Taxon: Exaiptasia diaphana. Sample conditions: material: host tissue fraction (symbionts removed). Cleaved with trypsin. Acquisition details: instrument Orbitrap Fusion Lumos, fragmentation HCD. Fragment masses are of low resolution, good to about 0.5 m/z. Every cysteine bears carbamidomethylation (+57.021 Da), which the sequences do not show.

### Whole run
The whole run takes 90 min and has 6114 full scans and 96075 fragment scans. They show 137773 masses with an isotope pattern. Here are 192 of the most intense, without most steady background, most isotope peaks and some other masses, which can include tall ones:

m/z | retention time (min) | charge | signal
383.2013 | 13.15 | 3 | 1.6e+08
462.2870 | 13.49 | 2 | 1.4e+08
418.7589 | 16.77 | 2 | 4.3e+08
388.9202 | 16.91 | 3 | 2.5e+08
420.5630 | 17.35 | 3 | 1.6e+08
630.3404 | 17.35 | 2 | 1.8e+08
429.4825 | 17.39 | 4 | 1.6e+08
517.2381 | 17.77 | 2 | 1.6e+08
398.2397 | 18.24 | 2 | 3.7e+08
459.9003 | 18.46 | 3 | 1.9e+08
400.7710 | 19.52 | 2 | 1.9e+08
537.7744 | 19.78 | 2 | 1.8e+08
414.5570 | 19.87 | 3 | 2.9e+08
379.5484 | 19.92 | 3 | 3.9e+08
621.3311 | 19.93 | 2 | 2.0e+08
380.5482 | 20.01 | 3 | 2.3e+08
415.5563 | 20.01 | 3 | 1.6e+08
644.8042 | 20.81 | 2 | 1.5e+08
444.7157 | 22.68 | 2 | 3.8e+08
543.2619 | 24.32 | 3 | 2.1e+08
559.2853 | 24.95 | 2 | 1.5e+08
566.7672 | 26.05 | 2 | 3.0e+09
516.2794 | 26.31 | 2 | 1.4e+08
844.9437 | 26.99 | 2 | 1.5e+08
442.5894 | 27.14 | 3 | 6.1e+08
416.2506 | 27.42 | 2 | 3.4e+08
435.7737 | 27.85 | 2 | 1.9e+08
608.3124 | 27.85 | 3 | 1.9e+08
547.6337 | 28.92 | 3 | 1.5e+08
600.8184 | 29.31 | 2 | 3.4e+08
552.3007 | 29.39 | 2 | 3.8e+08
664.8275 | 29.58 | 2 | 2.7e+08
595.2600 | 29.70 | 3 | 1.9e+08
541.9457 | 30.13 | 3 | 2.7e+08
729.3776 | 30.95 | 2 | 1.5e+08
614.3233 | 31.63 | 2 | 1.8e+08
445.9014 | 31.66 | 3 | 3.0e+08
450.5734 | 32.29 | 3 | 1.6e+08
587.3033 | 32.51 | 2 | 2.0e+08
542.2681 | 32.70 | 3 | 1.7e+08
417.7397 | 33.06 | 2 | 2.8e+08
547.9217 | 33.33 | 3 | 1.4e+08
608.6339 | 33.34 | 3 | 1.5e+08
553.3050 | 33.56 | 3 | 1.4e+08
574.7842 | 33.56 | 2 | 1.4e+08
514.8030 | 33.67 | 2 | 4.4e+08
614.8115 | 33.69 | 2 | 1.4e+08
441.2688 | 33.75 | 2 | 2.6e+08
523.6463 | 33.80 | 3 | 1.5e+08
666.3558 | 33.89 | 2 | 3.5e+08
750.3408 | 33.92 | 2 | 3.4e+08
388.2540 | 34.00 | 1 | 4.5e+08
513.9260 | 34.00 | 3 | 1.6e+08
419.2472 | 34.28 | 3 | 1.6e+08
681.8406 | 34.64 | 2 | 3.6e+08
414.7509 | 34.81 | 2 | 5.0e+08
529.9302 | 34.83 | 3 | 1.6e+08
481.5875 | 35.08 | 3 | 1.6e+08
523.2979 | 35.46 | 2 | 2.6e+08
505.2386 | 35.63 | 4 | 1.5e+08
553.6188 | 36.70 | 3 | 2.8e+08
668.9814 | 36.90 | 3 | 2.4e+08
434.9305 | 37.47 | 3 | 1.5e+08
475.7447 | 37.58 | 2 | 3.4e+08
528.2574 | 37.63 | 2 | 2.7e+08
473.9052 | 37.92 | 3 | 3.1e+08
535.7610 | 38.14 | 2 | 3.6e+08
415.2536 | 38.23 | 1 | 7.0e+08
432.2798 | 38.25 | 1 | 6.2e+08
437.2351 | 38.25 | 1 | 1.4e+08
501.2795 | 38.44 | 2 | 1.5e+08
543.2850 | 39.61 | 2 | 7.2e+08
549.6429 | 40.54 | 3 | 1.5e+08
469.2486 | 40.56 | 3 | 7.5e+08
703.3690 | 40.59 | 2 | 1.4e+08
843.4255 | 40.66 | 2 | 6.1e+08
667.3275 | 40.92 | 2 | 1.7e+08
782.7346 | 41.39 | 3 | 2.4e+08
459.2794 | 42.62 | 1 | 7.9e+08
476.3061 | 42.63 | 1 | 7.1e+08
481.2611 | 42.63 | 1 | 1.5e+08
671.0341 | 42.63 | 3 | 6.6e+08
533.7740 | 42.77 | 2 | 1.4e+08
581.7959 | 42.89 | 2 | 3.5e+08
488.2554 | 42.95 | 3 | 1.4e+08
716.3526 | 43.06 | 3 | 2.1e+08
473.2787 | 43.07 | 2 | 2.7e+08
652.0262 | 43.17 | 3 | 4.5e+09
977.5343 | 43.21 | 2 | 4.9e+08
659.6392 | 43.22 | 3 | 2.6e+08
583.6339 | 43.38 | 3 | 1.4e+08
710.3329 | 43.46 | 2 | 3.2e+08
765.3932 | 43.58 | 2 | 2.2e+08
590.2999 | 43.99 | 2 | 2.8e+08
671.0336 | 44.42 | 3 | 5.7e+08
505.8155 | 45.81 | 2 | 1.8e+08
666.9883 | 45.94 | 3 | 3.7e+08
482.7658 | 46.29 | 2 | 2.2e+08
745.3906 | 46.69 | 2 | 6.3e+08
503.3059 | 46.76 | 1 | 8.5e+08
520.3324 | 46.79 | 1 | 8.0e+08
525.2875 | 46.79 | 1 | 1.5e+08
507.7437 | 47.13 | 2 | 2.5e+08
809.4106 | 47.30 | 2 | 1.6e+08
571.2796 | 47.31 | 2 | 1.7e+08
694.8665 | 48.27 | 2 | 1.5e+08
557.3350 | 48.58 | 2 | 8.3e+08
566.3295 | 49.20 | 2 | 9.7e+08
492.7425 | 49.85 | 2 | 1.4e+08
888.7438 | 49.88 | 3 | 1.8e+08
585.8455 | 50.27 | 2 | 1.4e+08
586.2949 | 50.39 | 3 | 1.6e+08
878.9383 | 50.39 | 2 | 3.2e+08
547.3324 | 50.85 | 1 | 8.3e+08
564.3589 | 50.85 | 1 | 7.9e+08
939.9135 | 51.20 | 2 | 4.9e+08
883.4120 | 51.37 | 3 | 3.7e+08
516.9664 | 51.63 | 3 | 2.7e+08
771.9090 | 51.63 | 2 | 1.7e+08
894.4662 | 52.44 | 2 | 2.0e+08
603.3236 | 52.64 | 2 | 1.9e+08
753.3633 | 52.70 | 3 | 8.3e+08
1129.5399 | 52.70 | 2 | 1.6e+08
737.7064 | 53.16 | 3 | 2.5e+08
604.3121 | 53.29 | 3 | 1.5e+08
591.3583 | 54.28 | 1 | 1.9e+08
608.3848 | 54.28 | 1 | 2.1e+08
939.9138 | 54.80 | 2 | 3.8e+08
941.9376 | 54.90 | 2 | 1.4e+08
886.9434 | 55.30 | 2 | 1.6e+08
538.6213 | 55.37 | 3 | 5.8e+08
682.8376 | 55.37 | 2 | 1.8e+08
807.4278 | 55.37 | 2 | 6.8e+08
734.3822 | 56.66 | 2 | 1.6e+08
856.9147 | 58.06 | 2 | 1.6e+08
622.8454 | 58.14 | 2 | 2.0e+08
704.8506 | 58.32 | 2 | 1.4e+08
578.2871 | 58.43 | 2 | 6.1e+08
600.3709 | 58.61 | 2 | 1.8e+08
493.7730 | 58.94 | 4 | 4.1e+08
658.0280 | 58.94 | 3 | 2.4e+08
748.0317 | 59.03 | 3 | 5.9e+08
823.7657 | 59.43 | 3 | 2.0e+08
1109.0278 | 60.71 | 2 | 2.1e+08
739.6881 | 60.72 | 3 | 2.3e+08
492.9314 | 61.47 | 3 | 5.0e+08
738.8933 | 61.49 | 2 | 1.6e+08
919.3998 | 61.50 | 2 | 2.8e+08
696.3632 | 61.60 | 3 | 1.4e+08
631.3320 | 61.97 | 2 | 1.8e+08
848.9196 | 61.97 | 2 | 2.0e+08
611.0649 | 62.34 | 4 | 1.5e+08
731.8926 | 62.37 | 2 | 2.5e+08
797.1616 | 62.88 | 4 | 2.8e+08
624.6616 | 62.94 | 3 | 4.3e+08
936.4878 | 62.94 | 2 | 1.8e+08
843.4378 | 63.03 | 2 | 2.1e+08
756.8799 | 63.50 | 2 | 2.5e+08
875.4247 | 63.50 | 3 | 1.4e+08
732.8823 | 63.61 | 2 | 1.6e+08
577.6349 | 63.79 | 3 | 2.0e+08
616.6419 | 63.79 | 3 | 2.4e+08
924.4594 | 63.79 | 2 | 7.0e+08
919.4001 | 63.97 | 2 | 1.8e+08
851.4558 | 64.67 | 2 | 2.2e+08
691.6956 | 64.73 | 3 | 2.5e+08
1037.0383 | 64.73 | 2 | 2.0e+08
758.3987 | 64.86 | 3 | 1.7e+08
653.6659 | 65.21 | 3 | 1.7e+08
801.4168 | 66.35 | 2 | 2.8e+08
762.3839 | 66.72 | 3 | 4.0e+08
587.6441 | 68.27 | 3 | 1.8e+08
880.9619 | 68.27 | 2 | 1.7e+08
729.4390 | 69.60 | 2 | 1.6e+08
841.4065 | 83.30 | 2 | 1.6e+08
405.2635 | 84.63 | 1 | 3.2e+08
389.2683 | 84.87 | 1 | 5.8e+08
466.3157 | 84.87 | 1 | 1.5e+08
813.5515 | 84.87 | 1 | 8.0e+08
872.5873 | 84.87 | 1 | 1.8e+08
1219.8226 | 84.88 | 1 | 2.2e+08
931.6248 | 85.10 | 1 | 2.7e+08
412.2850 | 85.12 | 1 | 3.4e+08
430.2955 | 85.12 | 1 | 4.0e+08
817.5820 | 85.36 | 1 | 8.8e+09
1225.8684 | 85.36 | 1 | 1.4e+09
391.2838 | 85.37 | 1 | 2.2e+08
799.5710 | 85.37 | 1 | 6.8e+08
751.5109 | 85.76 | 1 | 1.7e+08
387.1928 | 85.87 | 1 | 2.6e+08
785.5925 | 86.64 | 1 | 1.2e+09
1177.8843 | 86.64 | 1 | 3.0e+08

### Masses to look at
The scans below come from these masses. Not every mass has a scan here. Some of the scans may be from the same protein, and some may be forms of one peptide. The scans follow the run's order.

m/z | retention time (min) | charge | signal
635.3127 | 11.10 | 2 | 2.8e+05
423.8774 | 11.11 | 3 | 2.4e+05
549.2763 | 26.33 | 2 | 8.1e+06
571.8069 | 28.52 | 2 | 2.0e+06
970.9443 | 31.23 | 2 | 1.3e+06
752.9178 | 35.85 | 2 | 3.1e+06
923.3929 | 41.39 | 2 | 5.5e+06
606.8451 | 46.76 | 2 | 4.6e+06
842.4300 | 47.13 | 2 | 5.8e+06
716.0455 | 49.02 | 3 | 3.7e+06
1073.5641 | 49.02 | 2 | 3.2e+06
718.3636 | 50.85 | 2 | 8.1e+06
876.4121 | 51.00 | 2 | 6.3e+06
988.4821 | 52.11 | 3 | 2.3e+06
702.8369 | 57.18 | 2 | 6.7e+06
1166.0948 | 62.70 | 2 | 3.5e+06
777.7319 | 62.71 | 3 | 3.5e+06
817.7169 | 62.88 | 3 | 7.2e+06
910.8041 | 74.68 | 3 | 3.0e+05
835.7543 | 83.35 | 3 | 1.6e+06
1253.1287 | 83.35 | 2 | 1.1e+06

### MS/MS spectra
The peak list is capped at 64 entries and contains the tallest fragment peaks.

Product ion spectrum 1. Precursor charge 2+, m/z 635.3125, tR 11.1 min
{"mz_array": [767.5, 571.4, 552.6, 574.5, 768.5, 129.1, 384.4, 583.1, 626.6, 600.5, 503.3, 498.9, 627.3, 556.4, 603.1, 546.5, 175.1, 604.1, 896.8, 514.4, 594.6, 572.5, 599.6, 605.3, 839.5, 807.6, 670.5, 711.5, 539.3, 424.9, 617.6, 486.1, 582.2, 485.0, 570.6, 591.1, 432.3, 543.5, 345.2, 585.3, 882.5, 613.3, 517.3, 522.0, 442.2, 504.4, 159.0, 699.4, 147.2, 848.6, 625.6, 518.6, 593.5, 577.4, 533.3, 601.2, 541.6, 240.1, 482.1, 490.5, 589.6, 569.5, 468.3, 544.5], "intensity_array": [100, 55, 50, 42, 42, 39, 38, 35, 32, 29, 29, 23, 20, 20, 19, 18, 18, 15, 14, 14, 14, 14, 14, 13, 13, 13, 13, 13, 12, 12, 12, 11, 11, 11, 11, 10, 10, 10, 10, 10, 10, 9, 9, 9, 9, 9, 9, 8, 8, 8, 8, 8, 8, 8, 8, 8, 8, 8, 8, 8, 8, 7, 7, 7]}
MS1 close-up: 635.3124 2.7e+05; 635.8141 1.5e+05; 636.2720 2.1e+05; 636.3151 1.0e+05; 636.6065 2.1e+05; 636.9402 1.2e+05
Rank 1: ASDNDPVGPNKR
Estimated confidence: 0.99
From: Uncharacterized protein (A0A913X7I8)
Peak identities: {"767.5": "y7", "571.4": "y5", "768.5": "y7 13C", "384.4": "y7++", "626.6": "parent-H2O++", "503.3": "b5", "498.9": "y9++", "556.4": "y10++", "175.1": "y1", "514.4": "y4", "572.5": "y5 13C", "670.5": "y6", "486.1": "b5-NH3", "582.2": "b6-H2O", "882.5": "y8", "504.4": "b5 13C", "159.0": "b2", "699.4": "b7"}

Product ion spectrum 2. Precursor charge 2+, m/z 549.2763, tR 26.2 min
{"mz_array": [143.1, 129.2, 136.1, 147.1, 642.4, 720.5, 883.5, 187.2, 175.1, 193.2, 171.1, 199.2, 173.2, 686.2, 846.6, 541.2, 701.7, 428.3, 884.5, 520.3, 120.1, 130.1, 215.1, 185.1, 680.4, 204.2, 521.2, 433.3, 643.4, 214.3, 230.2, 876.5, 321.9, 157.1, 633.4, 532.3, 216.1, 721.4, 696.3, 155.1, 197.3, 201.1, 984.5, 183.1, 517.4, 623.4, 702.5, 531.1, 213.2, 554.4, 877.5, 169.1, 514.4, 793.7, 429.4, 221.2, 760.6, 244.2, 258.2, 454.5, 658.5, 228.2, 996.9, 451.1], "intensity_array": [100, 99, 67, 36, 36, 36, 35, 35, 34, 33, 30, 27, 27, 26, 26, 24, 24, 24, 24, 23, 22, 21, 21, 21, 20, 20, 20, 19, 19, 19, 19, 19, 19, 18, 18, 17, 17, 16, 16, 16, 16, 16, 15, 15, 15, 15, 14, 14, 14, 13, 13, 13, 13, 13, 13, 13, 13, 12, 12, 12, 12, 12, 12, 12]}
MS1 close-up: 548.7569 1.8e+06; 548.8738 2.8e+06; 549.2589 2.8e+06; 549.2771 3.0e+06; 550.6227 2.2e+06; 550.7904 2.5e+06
Rank 1: LTYSLSGGDGK
Estimated confidence: 0.99
From: Uncharacterized protein (A0A913X7I8)
Peak identities: {"129.2": "y1-H2O", "136.1": "immonium Y", "147.1": "y1", "720.5": "y8", "883.5": "y9", "187.2": "a2", "884.5": "y9 13C", "520.3": "y6", "215.1": "b2", "204.2": "y2", "433.3": "y5", "876.5": "b9-H2O", "633.4": "y7", "721.4": "y8 13C", "984.5": "y10", "877.5": "b9-H2O 13C"}

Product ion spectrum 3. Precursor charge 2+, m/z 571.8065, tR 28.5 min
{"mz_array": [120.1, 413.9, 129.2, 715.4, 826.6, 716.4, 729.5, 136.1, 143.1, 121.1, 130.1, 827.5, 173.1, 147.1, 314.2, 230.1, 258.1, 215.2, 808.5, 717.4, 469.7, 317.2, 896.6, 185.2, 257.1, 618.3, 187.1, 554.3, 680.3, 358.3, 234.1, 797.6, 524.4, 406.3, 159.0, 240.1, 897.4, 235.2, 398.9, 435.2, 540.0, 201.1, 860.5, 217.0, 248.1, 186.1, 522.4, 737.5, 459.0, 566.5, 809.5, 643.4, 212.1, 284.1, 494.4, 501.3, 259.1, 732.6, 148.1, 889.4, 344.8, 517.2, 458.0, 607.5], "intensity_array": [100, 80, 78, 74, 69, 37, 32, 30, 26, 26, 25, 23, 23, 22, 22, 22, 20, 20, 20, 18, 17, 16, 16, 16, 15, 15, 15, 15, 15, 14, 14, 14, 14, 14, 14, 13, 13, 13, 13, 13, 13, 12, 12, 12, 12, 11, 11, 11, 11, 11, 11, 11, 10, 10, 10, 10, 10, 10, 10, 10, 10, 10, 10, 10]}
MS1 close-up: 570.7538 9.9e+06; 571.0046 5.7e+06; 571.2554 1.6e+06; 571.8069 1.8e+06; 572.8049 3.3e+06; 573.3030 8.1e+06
Rank 1: DGGSPPLIGTTK
Estimated confidence: 0.99
From: Uncharacterized protein (A0A913X7I8)
Peak identities: {"413.9": "y8++", "129.2": "y1-H2O", "826.6": "y8", "729.5": "y7", "827.5": "y8 13C", "173.1": "b2", "147.1": "y1", "230.1": "b3", "808.5": "y8-H2O", "317.2": "b4", "896.6": "y9-NH3", "406.3": "y4", "248.1": "y2", "737.5": "b8", "212.1": "b3-H2O", "501.3": "y5-H2O"}

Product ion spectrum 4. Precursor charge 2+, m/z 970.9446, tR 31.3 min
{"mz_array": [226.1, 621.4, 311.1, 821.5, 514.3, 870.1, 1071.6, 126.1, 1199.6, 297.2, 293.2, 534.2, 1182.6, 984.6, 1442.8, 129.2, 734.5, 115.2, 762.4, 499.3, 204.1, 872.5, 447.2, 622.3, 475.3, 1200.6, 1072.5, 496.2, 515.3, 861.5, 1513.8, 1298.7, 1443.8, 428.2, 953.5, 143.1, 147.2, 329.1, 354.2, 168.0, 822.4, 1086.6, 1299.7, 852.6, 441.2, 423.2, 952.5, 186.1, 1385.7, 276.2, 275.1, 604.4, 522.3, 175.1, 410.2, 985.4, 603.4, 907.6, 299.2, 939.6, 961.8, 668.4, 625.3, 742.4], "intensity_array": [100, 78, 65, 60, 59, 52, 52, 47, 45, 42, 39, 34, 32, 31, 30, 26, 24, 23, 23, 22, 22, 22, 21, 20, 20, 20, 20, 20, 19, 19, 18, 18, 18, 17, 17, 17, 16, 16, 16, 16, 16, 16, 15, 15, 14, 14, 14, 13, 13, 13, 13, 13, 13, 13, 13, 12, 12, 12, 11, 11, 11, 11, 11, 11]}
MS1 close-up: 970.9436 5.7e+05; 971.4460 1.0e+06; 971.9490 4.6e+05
Rank 1: DSPQAGSVQSYSISSGNEK
Estimated confidence: 0.99
From: Uncharacterized protein (A0A913X7I8)
Peak identities: {"621.4": "y6", "821.5": "y8", "870.1": "y17++", "1071.6": "y10", "1199.6": "y11", "534.2": "y5", "1182.6": "y11-NH3", "984.6": "y9", "1442.8": "y14", "129.2": "y1-H2O", "734.5": "y7", "499.3": "b5", "447.2": "y4", "622.3": "y6 13C", "1200.6": "y11 13C", "1072.5": "y10 13C", "1513.8": "y15", "1298.7": "y12", "1443.8": "y14 13C", "428.2": "b4", "147.2": "y1", "822.4": "y8 13C", "1299.7": "y12 13C", "186.1": "b2-NH3", "1385.7": "y13", "276.2": "y2", "604.4": "y6-NH3", "175.1": "a2", "410.2": "b4-H2O", "985.4": "y9 13C", "603.4": "y6-H2O", "939.6": "b10-H2O", "625.3": "b7-H2O", "742.4": "b8"}

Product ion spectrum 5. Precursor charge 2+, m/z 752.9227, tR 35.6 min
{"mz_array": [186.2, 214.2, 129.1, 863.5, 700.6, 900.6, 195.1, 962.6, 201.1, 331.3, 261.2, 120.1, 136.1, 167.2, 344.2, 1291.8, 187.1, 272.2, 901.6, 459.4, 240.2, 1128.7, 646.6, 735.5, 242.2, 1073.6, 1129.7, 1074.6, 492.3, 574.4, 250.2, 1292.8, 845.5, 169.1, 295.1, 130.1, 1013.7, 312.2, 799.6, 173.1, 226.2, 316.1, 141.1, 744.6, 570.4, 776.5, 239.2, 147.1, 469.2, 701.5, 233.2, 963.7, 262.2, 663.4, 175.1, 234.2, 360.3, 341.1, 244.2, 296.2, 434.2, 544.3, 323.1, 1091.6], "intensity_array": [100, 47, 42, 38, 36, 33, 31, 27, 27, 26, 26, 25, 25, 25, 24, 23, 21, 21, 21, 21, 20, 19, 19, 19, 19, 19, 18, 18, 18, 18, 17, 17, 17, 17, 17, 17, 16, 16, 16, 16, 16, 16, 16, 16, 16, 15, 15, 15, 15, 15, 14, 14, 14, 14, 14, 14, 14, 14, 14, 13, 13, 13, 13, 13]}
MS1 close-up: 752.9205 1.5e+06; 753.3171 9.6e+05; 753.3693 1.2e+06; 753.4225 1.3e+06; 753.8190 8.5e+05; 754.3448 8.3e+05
Rank 1: NVYDITVIQKPSK
Estimated confidence: 0.99
From: Uncharacterized protein (A0A913X7I8)
Peak identities: {"186.2": "a2", "214.2": "b2", "129.1": "y1-H2O", "700.6": "y6", "900.6": "y8", "331.3": "y3", "136.1": "immonium Y", "1291.8": "y11", "901.6": "y8 13C", "459.4": "y4", "1128.7": "y10", "646.6": "y11++", "492.3": "b4", "1292.8": "y11 13C", "1013.7": "y9", "799.6": "y7", "570.4": "y5-NH3", "147.1": "y1", "701.5": "y6 13C", "234.2": "y2", "360.3": "b3-NH3"}

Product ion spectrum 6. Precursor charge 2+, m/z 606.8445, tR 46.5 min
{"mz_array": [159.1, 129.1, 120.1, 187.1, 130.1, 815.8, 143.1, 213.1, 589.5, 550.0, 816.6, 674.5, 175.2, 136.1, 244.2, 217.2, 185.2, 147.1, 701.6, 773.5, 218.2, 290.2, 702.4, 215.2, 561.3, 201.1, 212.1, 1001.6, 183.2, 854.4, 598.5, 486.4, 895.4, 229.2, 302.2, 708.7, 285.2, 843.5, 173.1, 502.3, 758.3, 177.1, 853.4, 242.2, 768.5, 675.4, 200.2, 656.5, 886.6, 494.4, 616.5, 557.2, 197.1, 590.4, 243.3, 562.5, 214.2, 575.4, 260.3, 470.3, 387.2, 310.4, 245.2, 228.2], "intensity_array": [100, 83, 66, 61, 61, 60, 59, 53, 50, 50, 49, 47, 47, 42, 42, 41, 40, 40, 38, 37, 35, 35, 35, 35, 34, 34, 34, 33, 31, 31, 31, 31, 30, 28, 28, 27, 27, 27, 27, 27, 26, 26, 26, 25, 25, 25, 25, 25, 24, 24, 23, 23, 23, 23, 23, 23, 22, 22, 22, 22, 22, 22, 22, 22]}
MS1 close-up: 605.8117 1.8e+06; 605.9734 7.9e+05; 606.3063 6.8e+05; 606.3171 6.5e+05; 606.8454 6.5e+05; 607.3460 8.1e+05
Rank 1: NPDIVLTIEAK
Estimated confidence: 0.99
From: Uncharacterized protein (A0A913X7I8)
Peak identities: {"129.1": "y1-H2O", "550.0": "y10++", "674.5": "y6", "147.1": "y1", "773.5": "y7", "218.2": "y2", "561.3": "y5", "212.1": "b2", "1001.6": "y9", "675.4": "y6 13C", "200.2": "y2-H2O", "886.6": "y8", "387.2": "y7++"}

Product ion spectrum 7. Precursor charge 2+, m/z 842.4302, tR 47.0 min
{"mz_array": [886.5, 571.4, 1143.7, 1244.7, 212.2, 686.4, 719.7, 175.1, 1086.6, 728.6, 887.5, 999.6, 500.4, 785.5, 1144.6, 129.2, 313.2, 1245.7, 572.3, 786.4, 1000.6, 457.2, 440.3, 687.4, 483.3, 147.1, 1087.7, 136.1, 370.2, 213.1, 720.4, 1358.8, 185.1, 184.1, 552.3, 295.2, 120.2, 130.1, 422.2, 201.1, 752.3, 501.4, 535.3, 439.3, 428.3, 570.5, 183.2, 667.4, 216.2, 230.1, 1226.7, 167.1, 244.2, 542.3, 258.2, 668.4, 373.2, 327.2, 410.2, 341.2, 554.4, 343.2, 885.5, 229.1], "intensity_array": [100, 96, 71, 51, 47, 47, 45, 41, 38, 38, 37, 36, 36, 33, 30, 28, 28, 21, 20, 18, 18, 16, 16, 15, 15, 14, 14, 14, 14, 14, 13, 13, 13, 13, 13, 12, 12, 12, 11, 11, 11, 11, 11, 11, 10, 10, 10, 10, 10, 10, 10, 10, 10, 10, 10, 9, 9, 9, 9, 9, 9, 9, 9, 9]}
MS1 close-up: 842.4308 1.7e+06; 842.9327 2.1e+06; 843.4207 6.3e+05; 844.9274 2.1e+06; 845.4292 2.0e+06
Rank 1: IDPNTGSITVDAPLDR
Estimated confidence: 0.99
From: Uncharacterized protein (A0A913X7I8)
Peak identities: {"886.5": "y8", "571.4": "y5", "1143.7": "y11", "1244.7": "y12", "686.4": "y6", "175.1": "y1", "1086.6": "y10", "728.6": "y14++", "887.5": "y8 13C", "999.6": "y9", "500.4": "y4", "785.5": "y7", "1144.6": "y11 13C", "1245.7": "y12 13C", "572.3": "y5 13C", "786.4": "y7 13C", "1000.6": "y9 13C", "440.3": "b4", "687.4": "y6 13C", "483.3": "y4-NH3", "1087.7": "y10 13C", "1358.8": "y13", "422.2": "b4-H2O", "201.1": "a2", "501.4": "y4 13C", "667.4": "b7-H2O", "554.4": "y5-NH3", "229.1": "b2"}

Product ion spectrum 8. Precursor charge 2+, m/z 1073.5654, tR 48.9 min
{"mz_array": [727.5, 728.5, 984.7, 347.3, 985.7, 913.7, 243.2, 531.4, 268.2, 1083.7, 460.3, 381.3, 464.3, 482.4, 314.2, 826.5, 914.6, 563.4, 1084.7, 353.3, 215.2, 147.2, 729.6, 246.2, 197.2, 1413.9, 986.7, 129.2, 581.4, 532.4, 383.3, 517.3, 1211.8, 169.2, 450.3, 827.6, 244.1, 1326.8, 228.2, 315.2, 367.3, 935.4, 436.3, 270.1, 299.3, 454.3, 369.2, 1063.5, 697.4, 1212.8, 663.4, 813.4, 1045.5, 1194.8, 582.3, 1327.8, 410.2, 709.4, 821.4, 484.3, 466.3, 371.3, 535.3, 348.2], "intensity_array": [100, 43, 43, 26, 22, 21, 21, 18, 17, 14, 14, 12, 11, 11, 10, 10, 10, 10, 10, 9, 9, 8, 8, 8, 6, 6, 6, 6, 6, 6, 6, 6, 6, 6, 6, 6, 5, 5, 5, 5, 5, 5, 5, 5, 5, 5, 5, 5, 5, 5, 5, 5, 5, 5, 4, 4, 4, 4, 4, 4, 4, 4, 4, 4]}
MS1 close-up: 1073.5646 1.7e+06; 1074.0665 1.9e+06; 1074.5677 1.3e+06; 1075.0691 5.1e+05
Rank 1: IEASTGSSSDQVASVPVAITVK
Estimated confidence: 0.99
From: Uncharacterized protein (A0A913X7I8)
Peak identities: {"727.5": "y7", "728.5": "y7 13C", "984.7": "y10", "347.3": "y3", "985.7": "y10 13C", "913.7": "y9", "243.2": "b2", "531.4": "y5", "1083.7": "y11", "460.3": "y4", "314.2": "b3", "826.5": "y8", "914.6": "y9 13C", "1084.7": "y11 13C", "215.2": "a2", "147.2": "y1", "246.2": "y2", "1413.9": "y14", "129.2": "y1-H2O", "532.4": "y5 13C", "383.3": "b4-H2O", "1211.8": "y12", "827.6": "y8 13C", "1326.8": "y13", "228.2": "y2-H2O", "935.4": "b10", "1063.5": "b11", "1212.8": "y12 13C", "1045.5": "b11-H2O", "1194.8": "y12-NH3", "1327.8": "y13 13C", "709.4": "y7-H2O", "484.3": "b5-H2O"}

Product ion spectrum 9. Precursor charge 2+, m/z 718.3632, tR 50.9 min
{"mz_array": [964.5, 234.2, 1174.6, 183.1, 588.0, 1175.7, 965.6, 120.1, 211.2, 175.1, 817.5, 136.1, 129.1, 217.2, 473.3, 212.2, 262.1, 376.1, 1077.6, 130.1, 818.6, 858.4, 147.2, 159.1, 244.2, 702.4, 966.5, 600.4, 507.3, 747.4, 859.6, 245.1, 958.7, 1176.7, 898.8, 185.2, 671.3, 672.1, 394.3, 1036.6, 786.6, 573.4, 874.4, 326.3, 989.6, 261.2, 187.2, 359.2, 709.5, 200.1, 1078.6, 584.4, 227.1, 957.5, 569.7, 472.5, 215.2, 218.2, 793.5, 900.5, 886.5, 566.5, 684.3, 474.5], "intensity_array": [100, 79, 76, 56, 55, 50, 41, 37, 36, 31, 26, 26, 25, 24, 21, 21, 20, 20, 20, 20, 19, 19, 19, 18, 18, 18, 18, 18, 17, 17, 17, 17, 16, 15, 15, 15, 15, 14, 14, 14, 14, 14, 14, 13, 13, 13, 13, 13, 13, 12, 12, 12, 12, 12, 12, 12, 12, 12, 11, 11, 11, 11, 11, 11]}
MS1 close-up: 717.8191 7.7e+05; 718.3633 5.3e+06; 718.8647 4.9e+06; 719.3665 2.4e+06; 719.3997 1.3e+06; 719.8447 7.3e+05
Rank 1: NFPIFDEQQVAK
Estimated confidence: 0.99
From: Uncharacterized protein (A0A913X7I8)
Peak identities: {"964.5": "y8", "234.2": "a2", "1174.6": "y10", "588.0": "y10++", "1175.7": "y10 13C", "965.6": "y8 13C", "120.1": "immonium F", "817.5": "y7", "129.1": "y1-H2O", "262.1": "b2", "1077.6": "y9", "147.2": "y1", "244.2": "b2-H2O", "702.4": "y6", "573.4": "y5", "359.2": "b3", "709.5": "parent-H2O++", "200.1": "y2-H2O", "1078.6": "y9 13C", "218.2": "y2"}

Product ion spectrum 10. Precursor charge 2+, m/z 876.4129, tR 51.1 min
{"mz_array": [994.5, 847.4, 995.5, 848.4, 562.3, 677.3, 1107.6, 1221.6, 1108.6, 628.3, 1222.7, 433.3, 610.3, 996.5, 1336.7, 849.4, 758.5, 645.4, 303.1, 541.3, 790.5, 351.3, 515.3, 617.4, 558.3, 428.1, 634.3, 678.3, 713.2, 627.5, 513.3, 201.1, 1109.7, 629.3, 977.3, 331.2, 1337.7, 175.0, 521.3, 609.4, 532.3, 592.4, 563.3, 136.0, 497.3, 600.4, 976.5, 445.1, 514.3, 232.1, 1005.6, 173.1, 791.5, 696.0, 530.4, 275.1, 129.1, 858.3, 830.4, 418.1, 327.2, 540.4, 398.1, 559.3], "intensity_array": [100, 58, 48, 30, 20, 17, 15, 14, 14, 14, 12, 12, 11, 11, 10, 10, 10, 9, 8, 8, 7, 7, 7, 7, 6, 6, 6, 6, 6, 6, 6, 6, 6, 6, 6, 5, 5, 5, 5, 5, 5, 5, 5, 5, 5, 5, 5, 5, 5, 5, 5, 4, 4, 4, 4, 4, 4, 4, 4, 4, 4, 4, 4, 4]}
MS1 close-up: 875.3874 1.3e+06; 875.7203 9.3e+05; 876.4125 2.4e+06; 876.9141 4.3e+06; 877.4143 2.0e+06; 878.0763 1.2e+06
Rank 1: ISSGADNIFGLDENSGR
Estimated confidence: 0.99
From: Uncharacterized protein (A0A913X7I8)
Peak identities: {"994.5": "y9", "847.4": "y8", "995.5": "y9 13C", "848.4": "y8 13C", "562.3": "y5", "677.3": "y6", "1107.6": "y10", "1221.6": "y11", "628.3": "b7-NH3", "1222.7": "y11 13C", "433.3": "y4", "1336.7": "y12", "758.5": "b8", "645.4": "b7", "790.5": "y7", "617.4": "a7", "678.3": "y6 13C", "513.3": "b6-H2O", "201.1": "b2", "629.3": "b7-NH3 13C", "1337.7": "y12 13C", "175.0": "y1", "563.3": "y5 13C", "976.5": "y9-H2O", "232.1": "y2", "173.1": "a2", "791.5": "y7 13C", "830.4": "y8-NH3", "327.2": "b4-H2O"}

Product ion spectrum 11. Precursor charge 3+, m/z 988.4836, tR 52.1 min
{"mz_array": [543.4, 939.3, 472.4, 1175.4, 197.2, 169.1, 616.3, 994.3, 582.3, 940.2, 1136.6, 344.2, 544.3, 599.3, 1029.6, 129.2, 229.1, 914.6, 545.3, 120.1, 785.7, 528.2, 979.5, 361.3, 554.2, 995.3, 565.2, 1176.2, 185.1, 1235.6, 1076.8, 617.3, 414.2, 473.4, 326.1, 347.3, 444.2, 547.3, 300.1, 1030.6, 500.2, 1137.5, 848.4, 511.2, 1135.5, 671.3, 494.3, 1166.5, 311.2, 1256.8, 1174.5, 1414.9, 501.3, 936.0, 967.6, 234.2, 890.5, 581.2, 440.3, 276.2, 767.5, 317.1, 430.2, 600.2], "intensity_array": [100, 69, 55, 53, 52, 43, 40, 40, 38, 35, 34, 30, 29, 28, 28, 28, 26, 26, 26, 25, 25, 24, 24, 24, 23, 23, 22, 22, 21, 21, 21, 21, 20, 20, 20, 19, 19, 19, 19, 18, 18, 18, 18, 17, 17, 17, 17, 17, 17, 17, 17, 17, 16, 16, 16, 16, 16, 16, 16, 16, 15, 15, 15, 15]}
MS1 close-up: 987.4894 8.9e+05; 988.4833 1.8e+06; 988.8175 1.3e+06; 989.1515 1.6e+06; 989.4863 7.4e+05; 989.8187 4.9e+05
Rank 1: DSNNNAPVFQPTTYSANIDENKPVLSK
Estimated confidence: 0.99
From: Uncharacterized protein (A0A913X7I8)
Peak identities: {"543.4": "y5", "939.3": "y17++", "472.4": "y13+++", "616.3": "b6", "544.3": "y5 13C", "599.3": "b6-NH3", "1029.6": "y9", "129.2": "y1-H2O", "914.6": "y8", "120.1": "immonium F", "528.2": "b5-NH3", "185.1": "b2-H2O", "1076.8": "y19++", "617.3": "b6 13C", "414.2": "b4-NH3", "347.3": "y3", "300.1": "b3-NH3", "1030.6": "y9 13C", "671.3": "y6", "1166.5": "b11-H2O", "1256.8": "y11", "1174.5": "y21++", "1414.9": "y13", "234.2": "y2", "890.5": "y16++", "767.5": "y7-H2O", "317.1": "b3", "600.2": "b6-NH3 13C"}

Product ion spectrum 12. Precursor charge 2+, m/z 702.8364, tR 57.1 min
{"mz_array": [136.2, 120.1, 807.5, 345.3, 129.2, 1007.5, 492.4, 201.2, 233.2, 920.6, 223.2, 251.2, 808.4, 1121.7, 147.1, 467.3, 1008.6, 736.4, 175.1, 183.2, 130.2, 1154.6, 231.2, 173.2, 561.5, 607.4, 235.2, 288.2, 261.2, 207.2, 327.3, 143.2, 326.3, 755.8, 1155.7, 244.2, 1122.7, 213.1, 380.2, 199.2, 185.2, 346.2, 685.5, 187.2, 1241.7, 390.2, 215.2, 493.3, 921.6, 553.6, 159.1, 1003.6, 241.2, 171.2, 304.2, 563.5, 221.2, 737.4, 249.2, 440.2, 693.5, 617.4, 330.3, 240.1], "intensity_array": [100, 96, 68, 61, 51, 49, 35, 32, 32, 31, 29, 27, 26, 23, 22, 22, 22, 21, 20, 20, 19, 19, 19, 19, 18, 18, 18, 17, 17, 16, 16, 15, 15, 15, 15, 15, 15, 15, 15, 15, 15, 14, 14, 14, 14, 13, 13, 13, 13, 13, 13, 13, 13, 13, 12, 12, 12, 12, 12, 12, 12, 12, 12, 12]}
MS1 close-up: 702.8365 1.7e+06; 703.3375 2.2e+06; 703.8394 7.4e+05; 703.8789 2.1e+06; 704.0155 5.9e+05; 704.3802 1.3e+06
Rank 1: YSFSIAEDFPTK
Estimated confidence: 0.99
From: Uncharacterized protein (A0A913X7I8)
Peak identities: {"120.1": "immonium F", "807.5": "y7", "345.3": "y3", "129.2": "y1-H2O", "1007.5": "y9", "492.4": "y4", "233.2": "b2-H2O", "920.6": "y8", "223.2": "a2", "251.2": "b2", "808.4": "y7 13C", "147.1": "y1", "467.3": "b4-H2O", "1008.6": "y9 13C", "736.4": "y6", "1154.6": "y10", "231.2": "y2-NH3", "607.4": "y5", "327.3": "y3-H2O", "1155.7": "y10 13C", "380.2": "b3-H2O", "1241.7": "y11", "493.3": "y4 13C", "921.6": "y8 13C", "737.4": "y6 13C"}

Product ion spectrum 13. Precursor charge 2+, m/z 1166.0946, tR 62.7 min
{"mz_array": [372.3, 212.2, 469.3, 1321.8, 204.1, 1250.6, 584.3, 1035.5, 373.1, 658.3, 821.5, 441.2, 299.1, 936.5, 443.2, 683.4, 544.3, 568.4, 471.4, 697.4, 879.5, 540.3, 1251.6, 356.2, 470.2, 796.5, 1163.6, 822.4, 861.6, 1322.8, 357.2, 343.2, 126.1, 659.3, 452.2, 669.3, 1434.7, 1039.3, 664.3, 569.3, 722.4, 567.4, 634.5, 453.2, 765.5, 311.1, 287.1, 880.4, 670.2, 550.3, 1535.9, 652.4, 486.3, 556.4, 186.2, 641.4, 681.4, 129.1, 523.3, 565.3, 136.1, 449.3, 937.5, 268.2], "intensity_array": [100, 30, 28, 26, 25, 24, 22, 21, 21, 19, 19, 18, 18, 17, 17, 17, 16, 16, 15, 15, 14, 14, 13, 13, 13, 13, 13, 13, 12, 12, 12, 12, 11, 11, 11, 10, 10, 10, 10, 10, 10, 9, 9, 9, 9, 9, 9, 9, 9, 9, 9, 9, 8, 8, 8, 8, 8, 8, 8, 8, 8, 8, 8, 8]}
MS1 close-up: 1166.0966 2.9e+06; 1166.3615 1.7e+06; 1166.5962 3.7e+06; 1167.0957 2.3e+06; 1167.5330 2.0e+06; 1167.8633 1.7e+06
Rank 1: IDPNSGLVTLASQVDYNTAPAGK
Estimated confidence: 0.99
From: Uncharacterized protein (A0A913X7I8)
Peak identities: {"372.3": "y4", "1321.8": "y13", "204.1": "y2", "1250.6": "y12", "584.3": "b6", "1035.5": "y10", "373.1": "y4 13C", "658.3": "y7", "821.5": "y8", "936.5": "y9", "443.2": "y5", "544.3": "y6", "697.4": "b7", "879.5": "b9-H2O", "1251.6": "y12 13C", "796.5": "b8", "1163.6": "y11", "822.4": "y8 13C", "1322.8": "y13 13C", "659.3": "y7 13C", "669.3": "a7", "1434.7": "y14", "567.4": "b6-NH3", "1535.9": "y15", "556.4": "a6", "186.2": "y2-H2O", "641.4": "y7-NH3", "129.1": "y1-H2O", "136.1": "immonium Y", "937.5": "y9 13C"}

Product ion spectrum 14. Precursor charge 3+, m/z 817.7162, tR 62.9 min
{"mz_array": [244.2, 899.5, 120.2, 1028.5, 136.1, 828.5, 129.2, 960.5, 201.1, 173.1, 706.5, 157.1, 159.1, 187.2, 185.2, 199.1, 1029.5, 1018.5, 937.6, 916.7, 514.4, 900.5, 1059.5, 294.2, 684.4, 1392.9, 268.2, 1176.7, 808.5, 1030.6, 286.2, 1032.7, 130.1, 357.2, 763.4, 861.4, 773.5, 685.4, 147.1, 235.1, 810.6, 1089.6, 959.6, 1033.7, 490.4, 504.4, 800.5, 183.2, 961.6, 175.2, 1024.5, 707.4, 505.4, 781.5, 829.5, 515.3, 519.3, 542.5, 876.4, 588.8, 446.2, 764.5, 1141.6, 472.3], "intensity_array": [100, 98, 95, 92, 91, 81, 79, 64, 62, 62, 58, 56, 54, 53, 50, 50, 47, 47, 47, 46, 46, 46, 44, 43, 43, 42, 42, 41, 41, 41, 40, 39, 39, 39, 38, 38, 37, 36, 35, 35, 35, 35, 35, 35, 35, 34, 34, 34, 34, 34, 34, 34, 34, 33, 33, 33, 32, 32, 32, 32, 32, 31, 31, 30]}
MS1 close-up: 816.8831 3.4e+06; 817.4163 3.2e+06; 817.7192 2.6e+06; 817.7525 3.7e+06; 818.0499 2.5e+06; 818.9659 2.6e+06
Rank 1: DADSGDDGKVVYSIEAGSGLGYFK with an M+1 precursor
Estimated confidence: 0.99
From: Uncharacterized protein (A0A913X7I8)
Peak identities: {"899.5": "y9", "120.2": "immonium F", "1028.5": "y10", "136.1": "immonium Y", "828.5": "y8", "129.2": "y1-H2O", "960.5": "b10", "159.1": "a2", "187.2": "b2", "1029.5": "y10 13C", "514.4": "y4", "900.5": "y9 13C", "1059.5": "b11", "294.2": "y2", "684.4": "y6", "861.4": "b9", "147.1": "y1", "961.6": "b10 13C", "829.5": "y8 13C", "446.2": "b5", "1141.6": "y11"}

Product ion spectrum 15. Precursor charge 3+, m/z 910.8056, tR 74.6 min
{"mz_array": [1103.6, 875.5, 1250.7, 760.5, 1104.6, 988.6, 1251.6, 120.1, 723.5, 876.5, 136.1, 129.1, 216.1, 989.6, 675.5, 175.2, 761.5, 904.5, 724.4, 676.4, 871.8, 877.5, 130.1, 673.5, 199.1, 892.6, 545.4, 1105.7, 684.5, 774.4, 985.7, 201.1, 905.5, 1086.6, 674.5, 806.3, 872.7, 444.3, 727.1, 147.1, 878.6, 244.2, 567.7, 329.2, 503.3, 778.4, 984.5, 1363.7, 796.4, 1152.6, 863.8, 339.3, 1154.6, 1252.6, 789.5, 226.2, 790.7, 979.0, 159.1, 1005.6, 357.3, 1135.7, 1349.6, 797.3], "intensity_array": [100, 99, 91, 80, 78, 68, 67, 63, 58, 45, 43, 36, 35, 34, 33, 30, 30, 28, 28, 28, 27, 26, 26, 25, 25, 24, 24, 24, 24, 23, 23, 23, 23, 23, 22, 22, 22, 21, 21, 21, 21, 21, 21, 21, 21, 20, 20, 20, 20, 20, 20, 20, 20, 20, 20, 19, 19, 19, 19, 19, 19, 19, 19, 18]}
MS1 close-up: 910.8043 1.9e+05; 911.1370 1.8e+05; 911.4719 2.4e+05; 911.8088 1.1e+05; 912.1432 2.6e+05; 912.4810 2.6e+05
Rank 1: PKISYSLDTFSQLFDIDSQTGIVR
Estimated confidence: 0.99
From: Uncharacterized protein (A0A913X7I8)
Peak identities: {"1103.6": "y10", "875.5": "y8", "1250.7": "y11", "760.5": "y7", "1104.6": "y10 13C", "988.6": "y9", "1251.6": "y11 13C", "120.1": "immonium F", "876.5": "y8 13C", "136.1": "immonium Y", "989.6": "y9 13C", "675.5": "b12-H2O++", "175.2": "y1", "761.5": "y7 13C", "904.5": "b8", "673.5": "y6", "545.4": "y5", "684.5": "b12++", "1086.6": "y10-NH3", "444.3": "y4", "503.3": "b9++", "1363.7": "y12", "1152.6": "b10", "863.8": "y15++", "339.3": "b3", "789.5": "b7", "226.2": "b2", "1005.6": "b9"}

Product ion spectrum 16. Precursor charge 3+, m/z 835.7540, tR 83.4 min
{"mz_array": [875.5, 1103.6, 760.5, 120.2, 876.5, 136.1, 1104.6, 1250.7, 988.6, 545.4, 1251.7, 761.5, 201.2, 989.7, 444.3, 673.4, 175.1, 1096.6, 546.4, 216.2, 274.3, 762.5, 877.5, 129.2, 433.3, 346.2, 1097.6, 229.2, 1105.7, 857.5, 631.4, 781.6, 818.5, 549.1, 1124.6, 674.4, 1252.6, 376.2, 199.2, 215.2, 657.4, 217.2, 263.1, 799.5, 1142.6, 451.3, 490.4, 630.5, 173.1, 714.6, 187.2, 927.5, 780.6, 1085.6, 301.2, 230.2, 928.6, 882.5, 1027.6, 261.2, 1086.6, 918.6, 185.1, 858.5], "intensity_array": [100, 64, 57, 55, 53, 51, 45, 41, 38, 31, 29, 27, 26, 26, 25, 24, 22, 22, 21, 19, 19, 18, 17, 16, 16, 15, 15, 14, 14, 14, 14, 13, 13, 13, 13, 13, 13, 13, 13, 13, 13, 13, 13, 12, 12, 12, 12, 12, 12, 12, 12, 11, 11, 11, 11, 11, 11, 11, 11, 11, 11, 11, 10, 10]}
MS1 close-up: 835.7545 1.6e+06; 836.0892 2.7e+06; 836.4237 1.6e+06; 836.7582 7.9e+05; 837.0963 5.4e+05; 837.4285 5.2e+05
Relative to scan 15, this peptide measures about 225.15 Da lighter. Recurring here: scan 15's y4, y5, y6, y7, y8, y9, y10 and y11. Shifted by that mass: that scan's b9 to 780.6 (b7 here), b10 to 927.5 (b8 here).
Rank 1: ISYSLDTFSQLFDIDSQTGIVR
Estimated confidence: 0.99
From: Uncharacterized protein (A0A913X7I8)
Peak identities: {"875.5": "y8", "1103.6": "y10", "760.5": "y7", "120.2": "immonium F", "876.5": "y8 13C", "136.1": "immonium Y", "1104.6": "y10 13C", "1250.7": "y11", "988.6": "y9", "545.4": "y5", "1251.7": "y11 13C", "761.5": "y7 13C", "201.2": "b2", "989.7": "y9 13C", "444.3": "y4", "673.4": "y6", "175.1": "y1", "274.3": "y2", "433.3": "b4-H2O", "346.2": "b3-H2O", "857.5": "y8-H2O", "1124.6": "b10-H2O", "674.4": "y6 13C", "1142.6": "b10", "451.3": "b4", "173.1": "a2", "927.5": "b8", "780.6": "b7", "1085.6": "y10-H2O"}

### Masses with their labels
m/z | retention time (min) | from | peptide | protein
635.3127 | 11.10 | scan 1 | ASDNDPVGPNKR | Uncharacterized protein (A0A913X7I8)
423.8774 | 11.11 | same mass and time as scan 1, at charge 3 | ASDNDPVGPNKR | Uncharacterized protein (A0A913X7I8)
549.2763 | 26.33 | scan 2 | LTYSLSGGDGK | Uncharacterized protein (A0A913X7I8)
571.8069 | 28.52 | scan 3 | DGGSPPLIGTTK | Uncharacterized protein (A0A913X7I8)
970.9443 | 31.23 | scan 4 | DSPQAGSVQSYSISSGNEK | Uncharacterized protein (A0A913X7I8)
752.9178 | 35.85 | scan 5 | NVYDITVIQKPSK | Uncharacterized protein (A0A913X7I8)
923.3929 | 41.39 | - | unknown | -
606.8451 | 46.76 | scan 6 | NPDIVLTIEAK | Uncharacterized protein (A0A913X7I8)
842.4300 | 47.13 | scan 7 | IDPNTGSITVDAPLDR | Uncharacterized protein (A0A913X7I8)
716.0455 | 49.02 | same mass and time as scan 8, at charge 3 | IEASTGSSSDQVASVPVAITVK | Uncharacterized protein (A0A913X7I8)
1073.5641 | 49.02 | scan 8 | IEASTGSSSDQVASVPVAITVK | Uncharacterized protein (A0A913X7I8)
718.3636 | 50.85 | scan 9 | NFPIFDEQQVAK | Uncharacterized protein (A0A913X7I8)
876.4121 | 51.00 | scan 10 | ISSGADNIFGLDENSGR | Uncharacterized protein (A0A913X7I8)
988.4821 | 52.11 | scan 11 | DSNNNAPVFQPTTYSANIDENKPVLSK | Uncharacterized protein (A0A913X7I8)
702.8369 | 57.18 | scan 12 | YSFSIAEDFPTK | Uncharacterized protein (A0A913X7I8)
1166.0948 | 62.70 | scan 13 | IDPNSGLVTLASQVDYNTAPAGK | Uncharacterized protein (A0A913X7I8)
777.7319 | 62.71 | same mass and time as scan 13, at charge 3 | IDPNSGLVTLASQVDYNTAPAGK | Uncharacterized protein (A0A913X7I8)
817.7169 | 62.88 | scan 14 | DADSGDDGKVVYSIEAGSGLGYFK with an M+1 precursor | Uncharacterized protein (A0A913X7I8)
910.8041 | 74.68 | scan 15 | PKISYSLDTFSQLFDIDSQTGIVR | Uncharacterized protein (A0A913X7I8)
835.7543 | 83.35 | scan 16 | ISYSLDTFSQLFDIDSQTGIVR | Uncharacterized protein (A0A913X7I8)
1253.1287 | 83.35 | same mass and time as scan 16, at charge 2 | ISYSLDTFSQLFDIDSQTGIVR | Uncharacterized protein (A0A913X7I8)

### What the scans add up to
- Scans 1, 2, 3, 4, 5, 6, 7, 8, 9, 10, 11, 12, 13, 14, 15 and 16: 16 peptides of Uncharacterized protein (A0A913X7I8). These scans cover residues 94-106, 161-179, 210-232, 239-265, 369-380, 388-410, 413-435, 469-480, 499-538, 609-632, 716-732 and 751-772 of its 4367 residues.